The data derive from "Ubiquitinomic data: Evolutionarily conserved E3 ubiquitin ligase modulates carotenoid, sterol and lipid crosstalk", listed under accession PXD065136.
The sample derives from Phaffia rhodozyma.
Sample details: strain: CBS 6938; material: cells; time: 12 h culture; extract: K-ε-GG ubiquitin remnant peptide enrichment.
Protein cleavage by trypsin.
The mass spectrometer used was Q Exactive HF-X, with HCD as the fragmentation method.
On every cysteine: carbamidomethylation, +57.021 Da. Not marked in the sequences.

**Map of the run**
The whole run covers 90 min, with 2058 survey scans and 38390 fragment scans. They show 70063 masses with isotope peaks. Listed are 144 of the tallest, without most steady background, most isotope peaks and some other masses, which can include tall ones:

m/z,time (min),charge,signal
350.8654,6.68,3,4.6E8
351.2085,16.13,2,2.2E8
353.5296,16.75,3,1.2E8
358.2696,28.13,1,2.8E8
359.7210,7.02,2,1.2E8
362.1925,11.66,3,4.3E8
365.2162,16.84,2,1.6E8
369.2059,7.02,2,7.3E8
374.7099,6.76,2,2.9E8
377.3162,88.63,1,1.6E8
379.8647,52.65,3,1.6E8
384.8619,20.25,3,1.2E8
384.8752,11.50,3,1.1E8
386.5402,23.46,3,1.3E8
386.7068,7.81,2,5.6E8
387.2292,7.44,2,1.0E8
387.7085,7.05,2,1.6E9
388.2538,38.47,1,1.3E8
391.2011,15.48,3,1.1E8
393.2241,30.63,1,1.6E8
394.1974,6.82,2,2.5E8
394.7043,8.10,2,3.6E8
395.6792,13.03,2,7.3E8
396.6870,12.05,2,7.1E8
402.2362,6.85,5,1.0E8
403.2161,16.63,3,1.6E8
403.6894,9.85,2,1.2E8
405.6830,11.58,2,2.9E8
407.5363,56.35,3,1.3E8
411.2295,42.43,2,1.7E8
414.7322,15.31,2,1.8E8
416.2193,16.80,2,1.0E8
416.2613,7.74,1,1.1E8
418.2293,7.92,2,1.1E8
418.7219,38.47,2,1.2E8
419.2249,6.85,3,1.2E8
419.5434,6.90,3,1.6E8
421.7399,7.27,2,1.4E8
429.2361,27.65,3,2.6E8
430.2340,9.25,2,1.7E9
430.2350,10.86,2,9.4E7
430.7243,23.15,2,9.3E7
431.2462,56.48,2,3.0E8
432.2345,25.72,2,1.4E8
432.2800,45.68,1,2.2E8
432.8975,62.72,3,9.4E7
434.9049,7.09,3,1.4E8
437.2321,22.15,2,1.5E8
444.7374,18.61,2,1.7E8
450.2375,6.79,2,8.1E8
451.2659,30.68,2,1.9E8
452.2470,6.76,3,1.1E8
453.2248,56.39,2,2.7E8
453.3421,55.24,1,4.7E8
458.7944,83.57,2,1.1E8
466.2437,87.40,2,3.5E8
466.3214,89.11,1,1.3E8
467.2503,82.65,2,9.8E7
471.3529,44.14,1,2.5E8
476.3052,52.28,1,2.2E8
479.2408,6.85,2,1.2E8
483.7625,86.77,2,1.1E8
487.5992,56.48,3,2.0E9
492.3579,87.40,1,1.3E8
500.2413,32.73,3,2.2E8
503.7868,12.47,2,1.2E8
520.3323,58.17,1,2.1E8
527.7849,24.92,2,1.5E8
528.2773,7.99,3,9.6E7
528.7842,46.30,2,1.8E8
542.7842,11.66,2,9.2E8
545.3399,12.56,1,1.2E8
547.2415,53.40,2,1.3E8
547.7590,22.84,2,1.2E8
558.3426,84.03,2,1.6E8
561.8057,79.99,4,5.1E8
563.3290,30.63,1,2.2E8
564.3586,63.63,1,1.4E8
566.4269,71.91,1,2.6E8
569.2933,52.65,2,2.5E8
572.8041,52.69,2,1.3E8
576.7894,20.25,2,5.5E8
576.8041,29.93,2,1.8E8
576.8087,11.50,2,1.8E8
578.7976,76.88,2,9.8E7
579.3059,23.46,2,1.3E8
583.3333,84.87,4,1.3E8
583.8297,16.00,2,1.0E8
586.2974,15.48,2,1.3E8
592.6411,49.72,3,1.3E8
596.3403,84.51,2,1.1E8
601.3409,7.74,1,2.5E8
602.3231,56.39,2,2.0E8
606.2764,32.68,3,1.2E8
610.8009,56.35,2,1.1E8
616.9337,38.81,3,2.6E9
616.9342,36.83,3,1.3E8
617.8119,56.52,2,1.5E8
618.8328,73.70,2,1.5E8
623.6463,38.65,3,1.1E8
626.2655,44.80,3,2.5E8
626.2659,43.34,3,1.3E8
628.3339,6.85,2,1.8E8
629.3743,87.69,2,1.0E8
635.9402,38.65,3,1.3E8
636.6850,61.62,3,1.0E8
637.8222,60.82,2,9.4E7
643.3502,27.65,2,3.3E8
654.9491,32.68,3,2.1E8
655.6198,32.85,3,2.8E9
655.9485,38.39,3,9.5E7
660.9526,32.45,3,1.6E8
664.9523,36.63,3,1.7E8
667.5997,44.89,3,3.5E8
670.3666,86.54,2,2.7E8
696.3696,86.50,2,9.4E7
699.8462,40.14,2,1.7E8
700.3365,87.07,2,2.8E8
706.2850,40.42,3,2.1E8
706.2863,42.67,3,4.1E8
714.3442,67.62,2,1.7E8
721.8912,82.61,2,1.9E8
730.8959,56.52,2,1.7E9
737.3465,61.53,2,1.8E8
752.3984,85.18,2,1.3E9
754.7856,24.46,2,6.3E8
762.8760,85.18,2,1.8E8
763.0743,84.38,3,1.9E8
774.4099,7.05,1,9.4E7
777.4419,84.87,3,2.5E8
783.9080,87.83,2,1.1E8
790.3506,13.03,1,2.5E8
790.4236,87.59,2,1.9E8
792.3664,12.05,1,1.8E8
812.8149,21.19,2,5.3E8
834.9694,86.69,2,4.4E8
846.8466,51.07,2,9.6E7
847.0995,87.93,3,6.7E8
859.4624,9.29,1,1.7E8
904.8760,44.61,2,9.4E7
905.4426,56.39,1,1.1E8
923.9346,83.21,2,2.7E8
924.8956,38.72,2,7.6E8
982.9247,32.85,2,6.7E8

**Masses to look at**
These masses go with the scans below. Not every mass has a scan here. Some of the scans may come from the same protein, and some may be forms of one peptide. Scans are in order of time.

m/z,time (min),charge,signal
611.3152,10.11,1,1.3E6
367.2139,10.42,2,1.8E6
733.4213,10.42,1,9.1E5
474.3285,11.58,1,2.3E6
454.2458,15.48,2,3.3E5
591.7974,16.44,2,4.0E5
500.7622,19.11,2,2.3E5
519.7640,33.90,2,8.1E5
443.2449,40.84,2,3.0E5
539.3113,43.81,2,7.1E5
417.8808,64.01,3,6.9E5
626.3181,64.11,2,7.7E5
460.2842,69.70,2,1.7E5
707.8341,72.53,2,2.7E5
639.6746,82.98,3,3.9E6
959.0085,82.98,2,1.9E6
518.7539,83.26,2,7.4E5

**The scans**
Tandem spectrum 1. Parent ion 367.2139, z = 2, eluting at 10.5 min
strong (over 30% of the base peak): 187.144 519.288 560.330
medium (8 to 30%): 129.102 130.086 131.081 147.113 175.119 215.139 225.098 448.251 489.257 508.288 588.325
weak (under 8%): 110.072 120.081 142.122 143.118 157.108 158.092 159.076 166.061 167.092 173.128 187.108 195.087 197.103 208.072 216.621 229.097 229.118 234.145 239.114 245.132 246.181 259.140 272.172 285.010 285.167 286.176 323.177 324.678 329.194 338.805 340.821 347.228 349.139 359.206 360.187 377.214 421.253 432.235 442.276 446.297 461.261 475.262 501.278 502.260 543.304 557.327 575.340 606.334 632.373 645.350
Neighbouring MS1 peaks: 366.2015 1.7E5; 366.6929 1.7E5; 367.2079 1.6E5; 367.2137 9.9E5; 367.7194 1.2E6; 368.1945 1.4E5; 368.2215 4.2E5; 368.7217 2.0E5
Sequence: TLAATTR (very high)
From: Uncharacterized protein (A0A0F7SJ24, Phaffia rhodozyma)
Interpreted peaks:
y_1-H2O: 157.11
y_1-NH3: 158.09
y_1: 175.12
a_2: 187.14
b_2: 215.14
y_2-NH3: 259.14
b_3: 286.18
y_3-H2O: 359.21
y_3-NH3: 360.19
y_3: 377.21
y_4: 448.25
y_5-H2O: 501.28
y_5-NH3: 502.26
y_5: 519.29
y_6: 632.37

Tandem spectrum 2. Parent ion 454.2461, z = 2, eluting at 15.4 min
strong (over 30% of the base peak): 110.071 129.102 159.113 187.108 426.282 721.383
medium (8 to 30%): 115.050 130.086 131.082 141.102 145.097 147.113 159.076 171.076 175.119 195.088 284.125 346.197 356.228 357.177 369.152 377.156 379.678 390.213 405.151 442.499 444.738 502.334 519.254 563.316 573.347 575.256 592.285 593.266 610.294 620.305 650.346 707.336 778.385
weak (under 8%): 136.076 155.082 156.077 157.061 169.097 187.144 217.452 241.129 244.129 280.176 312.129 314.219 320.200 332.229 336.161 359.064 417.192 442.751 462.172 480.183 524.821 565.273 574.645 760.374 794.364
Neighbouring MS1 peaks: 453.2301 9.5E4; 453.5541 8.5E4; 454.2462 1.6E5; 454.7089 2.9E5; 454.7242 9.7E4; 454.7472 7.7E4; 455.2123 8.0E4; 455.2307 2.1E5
Sequence: SVASSSTLR (moderate)
From: GTPase-activating protein GYP5 (A0A0F7SMD7, Phaffia rhodozyma), if the peptide is right
Interpreted peaks:
a_2: 159.11
b_2-H2O: 169.10
y_1: 175.12
b_2: 187.11
y_5: 563.32
y_6: 650.35
y_7: 721.38
Another precursor seems to contribute: GGSSTEGWK (2+), giving b_2 115.05, y_1 147.11, y_3 390.21, y_4 519.25, y_5 620.31, y_6 707.34, y_7 794.36

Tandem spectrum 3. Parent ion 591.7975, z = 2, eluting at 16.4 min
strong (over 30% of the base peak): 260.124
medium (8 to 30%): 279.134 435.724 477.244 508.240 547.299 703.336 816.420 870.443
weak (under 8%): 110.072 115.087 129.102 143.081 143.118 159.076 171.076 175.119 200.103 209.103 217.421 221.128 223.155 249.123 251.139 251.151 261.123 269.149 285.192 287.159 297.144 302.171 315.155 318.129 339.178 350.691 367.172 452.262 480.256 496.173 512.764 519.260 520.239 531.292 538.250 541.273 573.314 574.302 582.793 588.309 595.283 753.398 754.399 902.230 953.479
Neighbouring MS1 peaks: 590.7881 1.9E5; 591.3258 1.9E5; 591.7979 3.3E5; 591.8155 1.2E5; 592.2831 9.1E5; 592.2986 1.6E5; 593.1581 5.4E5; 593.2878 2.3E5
Sequence: TGAHLDGQVER (very high)
From: GTPase-activating protein GYP5 (A0A0F7SMD7, Phaffia rhodozyma)
Interpreted peaks:
imm H: 110.07
b_2: 159.08
y_1: 175.12
a_4: 339.18
b_4: 367.17
a_5: 452.26
y_8^2+: 477.24
b_5: 480.26
y_9^2+: 512.76
y_4: 531.29
y_10^2+: 541.27
parent-H2O^2+: 582.79
y_5: 588.31
b_6: 595.28
y_6: 703.34
y_7: 816.42
y_8: 953.48

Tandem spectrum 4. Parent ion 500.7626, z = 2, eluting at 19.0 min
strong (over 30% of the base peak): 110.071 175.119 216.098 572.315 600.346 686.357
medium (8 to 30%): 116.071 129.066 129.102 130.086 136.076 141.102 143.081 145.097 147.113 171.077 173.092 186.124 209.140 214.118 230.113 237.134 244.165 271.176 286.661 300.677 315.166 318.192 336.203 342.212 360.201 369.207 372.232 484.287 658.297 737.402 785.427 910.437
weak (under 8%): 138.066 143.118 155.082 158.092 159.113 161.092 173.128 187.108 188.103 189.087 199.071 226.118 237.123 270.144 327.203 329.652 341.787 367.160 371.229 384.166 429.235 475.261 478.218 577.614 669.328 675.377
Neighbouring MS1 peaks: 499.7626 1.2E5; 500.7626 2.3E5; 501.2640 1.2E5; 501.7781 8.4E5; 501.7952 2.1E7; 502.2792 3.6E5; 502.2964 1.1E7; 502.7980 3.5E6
Sequence: TNVNPGSVGR (very high)
From: Glia maturation factor beta (A0A0F7SMQ7, Phaffia rhodozyma)
Interpreted peaks:
y_1-NH3: 158.09
y_1: 175.12
a_2: 188.10
b_2-NH3: 199.07
b_2: 216.10
y_6^2+: 286.66
b_3: 315.17
y_5: 475.26
y_6: 572.32
y_7-NH3: 669.33
y_7: 686.36
y_8: 785.43

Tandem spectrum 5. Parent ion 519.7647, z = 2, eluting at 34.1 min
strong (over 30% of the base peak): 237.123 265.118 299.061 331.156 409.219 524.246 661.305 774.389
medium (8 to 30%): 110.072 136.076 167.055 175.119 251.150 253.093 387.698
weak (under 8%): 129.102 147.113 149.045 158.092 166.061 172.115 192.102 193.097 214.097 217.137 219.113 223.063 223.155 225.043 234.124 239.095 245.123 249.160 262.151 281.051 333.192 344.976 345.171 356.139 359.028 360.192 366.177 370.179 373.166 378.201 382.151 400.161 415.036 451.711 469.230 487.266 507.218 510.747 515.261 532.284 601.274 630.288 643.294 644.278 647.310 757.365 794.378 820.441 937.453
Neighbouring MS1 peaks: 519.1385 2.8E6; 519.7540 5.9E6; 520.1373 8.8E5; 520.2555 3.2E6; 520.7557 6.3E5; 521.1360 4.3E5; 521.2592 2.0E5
Sequence: SNSNAAISFK (low)
From: Glia maturation factor beta (A0A0F7SMQ7, Phaffia rhodozyma), if the peptide is right
Interpreted peaks:
y_1-H2O: 129.10
y_1: 147.11
Another precursor seems to contribute: TYIHDFSR (2+), giving y_1 175.12, y_2 262.15, b_2 265.12, b_3 378.20, y_3 409.22, b_4 515.26, y_4 524.25, b_5 630.29, y_5 661.31, y_6 774.39, y_7 937.45

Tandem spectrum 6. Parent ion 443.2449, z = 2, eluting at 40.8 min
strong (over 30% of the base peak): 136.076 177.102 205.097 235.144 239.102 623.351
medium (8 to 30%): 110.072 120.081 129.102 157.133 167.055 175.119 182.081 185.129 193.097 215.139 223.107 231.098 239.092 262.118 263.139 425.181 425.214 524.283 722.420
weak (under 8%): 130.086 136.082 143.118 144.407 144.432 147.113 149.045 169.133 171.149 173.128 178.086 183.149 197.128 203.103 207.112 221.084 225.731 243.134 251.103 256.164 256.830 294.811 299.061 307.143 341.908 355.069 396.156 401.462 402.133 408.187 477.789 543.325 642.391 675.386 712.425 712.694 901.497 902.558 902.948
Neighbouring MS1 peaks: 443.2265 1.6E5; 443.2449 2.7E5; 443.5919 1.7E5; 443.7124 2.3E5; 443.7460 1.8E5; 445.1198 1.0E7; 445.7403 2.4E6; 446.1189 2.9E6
Sequence: YVVVSYR (very high)
From: Glia maturation factor beta (A0A0F7SMQ7, Phaffia rhodozyma)
Interpreted peaks:
imm Y: 136.08
y_1: 175.12
a_2: 235.14
b_2: 263.14
y_3-NH3: 408.19
y_3: 425.21
y_4: 524.28
y_5: 623.35
y_6: 722.42

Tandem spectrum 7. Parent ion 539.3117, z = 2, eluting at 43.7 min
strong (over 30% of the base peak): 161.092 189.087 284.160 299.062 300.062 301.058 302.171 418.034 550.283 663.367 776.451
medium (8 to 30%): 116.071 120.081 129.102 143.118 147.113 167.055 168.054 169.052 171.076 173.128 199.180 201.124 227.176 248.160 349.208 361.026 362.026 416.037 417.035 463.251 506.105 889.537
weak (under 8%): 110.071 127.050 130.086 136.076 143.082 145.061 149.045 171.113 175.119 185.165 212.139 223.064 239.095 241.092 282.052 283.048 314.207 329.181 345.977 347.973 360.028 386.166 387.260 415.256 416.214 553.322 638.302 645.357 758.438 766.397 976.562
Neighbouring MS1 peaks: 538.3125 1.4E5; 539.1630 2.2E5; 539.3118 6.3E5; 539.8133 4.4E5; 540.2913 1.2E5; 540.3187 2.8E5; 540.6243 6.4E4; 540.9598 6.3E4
Sequence: TSLLLSNTTK (very high)
From: GTPase-activating protein GYP5 (A0A0F7SMD7, Phaffia rhodozyma)
Interpreted peaks:
y_1-H2O: 129.10
y_1-NH3: 130.09
y_1: 147.11
a_2: 161.09
b_2-H2O: 171.08
internal-SL-CO: 173.13
b_2: 189.09
internal-LL-CO: 199.18
internal-SL: 201.12
internal-LL: 227.18
y_2: 248.16
b_3-H2O: 284.16
b_3: 302.17
internal-SLL: 314.21
y_3: 349.21
a_4: 387.26
b_4: 415.26
internal-LSNT: 416.21
y_4: 463.25
y_5: 550.28
y_6-H2O: 645.36
y_6: 663.37
y_7-H2O: 758.44
y_7: 776.45
y_8: 889.54
y_9: 976.56

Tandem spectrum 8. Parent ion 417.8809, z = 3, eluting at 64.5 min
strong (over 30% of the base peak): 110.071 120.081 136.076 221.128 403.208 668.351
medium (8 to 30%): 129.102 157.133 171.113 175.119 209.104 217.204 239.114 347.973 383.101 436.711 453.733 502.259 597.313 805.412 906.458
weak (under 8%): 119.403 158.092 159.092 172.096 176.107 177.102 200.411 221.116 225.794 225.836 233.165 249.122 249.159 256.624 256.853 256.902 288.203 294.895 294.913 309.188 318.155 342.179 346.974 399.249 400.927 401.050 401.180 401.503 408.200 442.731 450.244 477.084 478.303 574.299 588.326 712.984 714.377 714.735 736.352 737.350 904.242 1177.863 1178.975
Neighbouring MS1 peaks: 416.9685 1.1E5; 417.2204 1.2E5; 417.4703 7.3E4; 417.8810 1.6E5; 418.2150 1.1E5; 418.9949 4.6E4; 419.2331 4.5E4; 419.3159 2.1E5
Sequence: TFPTHAFFQR (very high)
From: GTPase-activating protein GYP5 (A0A0F7SMD7, Phaffia rhodozyma)
Interpreted peaks:
imm H: 110.07
imm F: 120.08
y_1-NH3: 158.09
y_1: 175.12
internal-HA: 209.10
a_2: 221.13
internal-TH: 239.11
b_2: 249.12
y_6^2+: 403.21
y_3: 450.24
y_7^2+: 453.73
y_8^2+: 502.26
y_4: 597.31
y_5: 668.35
y_6: 805.41
y_7: 906.46

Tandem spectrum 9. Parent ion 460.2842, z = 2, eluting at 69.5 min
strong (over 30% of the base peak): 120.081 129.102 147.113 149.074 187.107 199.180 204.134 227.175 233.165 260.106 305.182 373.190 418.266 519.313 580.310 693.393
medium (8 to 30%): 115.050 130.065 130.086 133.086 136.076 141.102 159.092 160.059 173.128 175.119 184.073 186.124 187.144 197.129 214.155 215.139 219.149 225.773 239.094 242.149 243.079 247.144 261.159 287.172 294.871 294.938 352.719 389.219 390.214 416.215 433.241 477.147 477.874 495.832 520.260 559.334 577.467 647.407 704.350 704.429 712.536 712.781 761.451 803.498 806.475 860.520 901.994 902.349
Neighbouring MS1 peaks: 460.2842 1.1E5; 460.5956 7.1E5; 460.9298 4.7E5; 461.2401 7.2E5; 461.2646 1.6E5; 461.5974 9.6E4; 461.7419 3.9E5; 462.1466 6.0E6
Sequence: LLIFQTGK (very high)
From: Uncharacterized protein (A0A0F7SJ24, Phaffia rhodozyma)
Interpreted peaks:
imm F: 120.08
y_1-H2O: 129.10
y_1-NH3: 130.09
y_1: 147.11
y_2-H2O: 186.12
y_2-NH3: 187.11
a_2: 199.18
y_2: 204.13
b_2: 227.18
y_3-H2O: 287.17
y_3: 305.18
internal-IFQ: 389.22
y_4-NH3: 416.22
y_4: 433.24
y_5: 580.31
y_6: 693.39
y_7: 806.48

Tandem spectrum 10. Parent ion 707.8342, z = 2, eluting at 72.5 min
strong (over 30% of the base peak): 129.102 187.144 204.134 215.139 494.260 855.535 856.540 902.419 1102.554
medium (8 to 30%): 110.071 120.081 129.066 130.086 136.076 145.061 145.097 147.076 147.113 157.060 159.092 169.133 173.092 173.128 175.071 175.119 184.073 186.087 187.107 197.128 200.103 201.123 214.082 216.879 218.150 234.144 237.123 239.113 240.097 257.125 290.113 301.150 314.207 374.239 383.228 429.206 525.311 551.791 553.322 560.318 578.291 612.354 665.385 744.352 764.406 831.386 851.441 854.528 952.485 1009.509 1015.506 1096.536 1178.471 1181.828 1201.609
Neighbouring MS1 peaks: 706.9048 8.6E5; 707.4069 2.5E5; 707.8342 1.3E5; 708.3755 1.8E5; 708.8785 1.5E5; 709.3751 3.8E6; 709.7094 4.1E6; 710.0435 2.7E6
Sequence: SSGSSGTSGFWGLGK (very high)
From: GTPase-activating protein GYP5 (A0A0F7SMD7, Phaffia rhodozyma)
Interpreted peaks:
imm F: 120.08
y_1-H2O: 129.10
y_1-NH3: 130.09
a_2: 147.08
y_1: 147.11
b_2-H2O: 157.06
imm W: 159.09
b_2: 175.07
y_2-NH3: 187.11
y_2: 204.13
b_3-H2O: 214.08
y_4: 374.24
y_5: 560.32
y_7: 764.41
y_8: 851.44
y_9: 952.49
y_10: 1009.51
y_11: 1096.54

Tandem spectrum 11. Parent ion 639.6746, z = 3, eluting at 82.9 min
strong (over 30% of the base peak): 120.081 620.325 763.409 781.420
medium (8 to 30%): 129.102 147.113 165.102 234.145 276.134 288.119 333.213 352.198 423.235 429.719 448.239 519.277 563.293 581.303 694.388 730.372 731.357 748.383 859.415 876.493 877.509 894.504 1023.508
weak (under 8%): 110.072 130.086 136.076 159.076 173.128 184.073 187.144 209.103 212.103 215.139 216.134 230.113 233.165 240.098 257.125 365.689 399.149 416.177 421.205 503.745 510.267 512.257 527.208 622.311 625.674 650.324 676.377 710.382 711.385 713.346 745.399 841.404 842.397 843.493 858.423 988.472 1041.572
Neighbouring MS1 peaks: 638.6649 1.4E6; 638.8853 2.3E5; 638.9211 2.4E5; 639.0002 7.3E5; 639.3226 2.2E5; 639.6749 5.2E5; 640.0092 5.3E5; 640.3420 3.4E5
Sequence: TLHASALSLFQQTADVSK (very high)
From: Glia maturation factor beta (A0A0F7SMQ7, Phaffia rhodozyma)
Interpreted peaks:
imm H: 110.07
imm F: 120.08
y_1-H2O: 129.10
y_1-NH3: 130.09
y_1: 147.11
internal-AS: 159.08
a_2: 187.14
internal-HA: 209.10
internal-QT-H2O: 212.10
b_2: 215.14
y_2-H2O: 216.13
internal-QT: 230.11
y_2: 234.15
internal-QQ: 257.13
internal-FQ: 276.13
internal-TAD: 288.12
y_3: 333.21
b_3: 352.20
y_7-H2O^2+: 365.69
internal-QTAD: 416.18
b_4: 423.24
y_8-H2O^2+: 429.72
y_4: 448.24
y_9-NH3^2+: 503.75
b_5: 510.27
y_9^2+: 512.26
y_5: 519.28
b_6-H2O: 563.29
b_6: 581.30
y_6: 620.33
b_7-H2O: 676.38
b_7: 694.39
y_7-H2O: 730.37
y_7-NH3: 731.36
y_7: 748.38
b_8-H2O: 763.41
b_8: 781.42
y_8-H2O: 858.42
y_8-NH3: 859.42
b_9-H2O: 876.49
b_9: 894.50
y_9: 1023.51
b_10: 1041.57

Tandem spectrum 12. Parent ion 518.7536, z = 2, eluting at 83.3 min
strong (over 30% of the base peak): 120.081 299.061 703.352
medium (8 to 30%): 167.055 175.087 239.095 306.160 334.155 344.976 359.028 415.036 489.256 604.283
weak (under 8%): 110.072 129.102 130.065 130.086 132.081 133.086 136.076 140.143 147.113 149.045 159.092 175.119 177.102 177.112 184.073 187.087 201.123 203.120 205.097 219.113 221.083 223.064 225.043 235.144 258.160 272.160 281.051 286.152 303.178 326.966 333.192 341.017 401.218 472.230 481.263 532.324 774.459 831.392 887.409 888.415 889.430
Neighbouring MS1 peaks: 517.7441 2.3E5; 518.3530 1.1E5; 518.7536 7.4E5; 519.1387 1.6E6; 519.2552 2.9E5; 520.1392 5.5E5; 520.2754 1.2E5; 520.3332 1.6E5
Sequence: FWVDWQR (very high)
From: Uncharacterized protein (A0A0F7SJ24, Phaffia rhodozyma)
Interpreted peaks:
imm F: 120.08
imm W: 159.09
y_1: 175.12
y_2-NH3: 286.15
y_2: 303.18
a_2: 306.16
b_2: 334.16
y_3-NH3: 472.23
y_3: 489.26
y_4: 604.28
y_5: 703.35
y_6: 889.43

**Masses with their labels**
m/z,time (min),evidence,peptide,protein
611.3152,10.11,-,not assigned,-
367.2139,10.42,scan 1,TLAATTR,Uncharacterized protein (A0A0F7SJ24)
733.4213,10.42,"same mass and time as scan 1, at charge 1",TLAATTR,Uncharacterized protein (A0A0F7SJ24)
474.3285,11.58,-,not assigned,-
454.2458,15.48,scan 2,SVASSSTLR (uncertain),"GTPase-activating protein GYP5 (A0A0F7SMD7), if the peptide is right"
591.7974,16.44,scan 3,TGAHLDGQVER,GTPase-activating protein GYP5 (A0A0F7SMD7)
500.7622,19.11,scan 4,TNVNPGSVGR,Glia maturation factor beta (A0A0F7SMQ7)
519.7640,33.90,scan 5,SNSNAAISFK (uncertain),"Glia maturation factor beta (A0A0F7SMQ7), if the peptide is right"
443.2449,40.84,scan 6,YVVVSYR,Glia maturation factor beta (A0A0F7SMQ7)
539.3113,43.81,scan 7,TSLLLSNTTK,GTPase-activating protein GYP5 (A0A0F7SMD7)
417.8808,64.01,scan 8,TFPTHAFFQR,GTPase-activating protein GYP5 (A0A0F7SMD7)
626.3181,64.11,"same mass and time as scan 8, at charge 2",TFPTHAFFQR,GTPase-activating protein GYP5 (A0A0F7SMD7)
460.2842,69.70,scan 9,LLIFQTGK,Uncharacterized protein (A0A0F7SJ24)
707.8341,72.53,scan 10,SSGSSGTSGFWGLGK,GTPase-activating protein GYP5 (A0A0F7SMD7)
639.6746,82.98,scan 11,TLHASALSLFQQTADVSK,Glia maturation factor beta (A0A0F7SMQ7)
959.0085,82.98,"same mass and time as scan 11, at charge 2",TLHASALSLFQQTADVSK,Glia maturation factor beta (A0A0F7SMQ7)
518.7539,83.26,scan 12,FWVDWQR,Uncharacterized protein (A0A0F7SJ24)

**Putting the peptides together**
- Scans 1, 9 and 12: 3 peptides of Uncharacterized protein (A0A0F7SJ24, Phaffia rhodozyma). These scans cover residues 378-384, 461-468 and 595-601 of its 669 residues.
- Scans 3, 7, 8 and 10: 4 peptides of GTPase-activating protein GYP5 (A0A0F7SMD7, Phaffia rhodozyma). These scans cover residues 218-227, 292-302, 411-420 and 726-740 of its 768 residues. Scan 2 may belong here too.
- Scans 4, 6 and 11: 3 peptides of Glia maturation factor beta (A0A0F7SMQ7, Phaffia rhodozyma). These scans cover residues 262-271, 1103-1109 and 1137-1154 of its 1176 residues. Scan 5 may belong here too.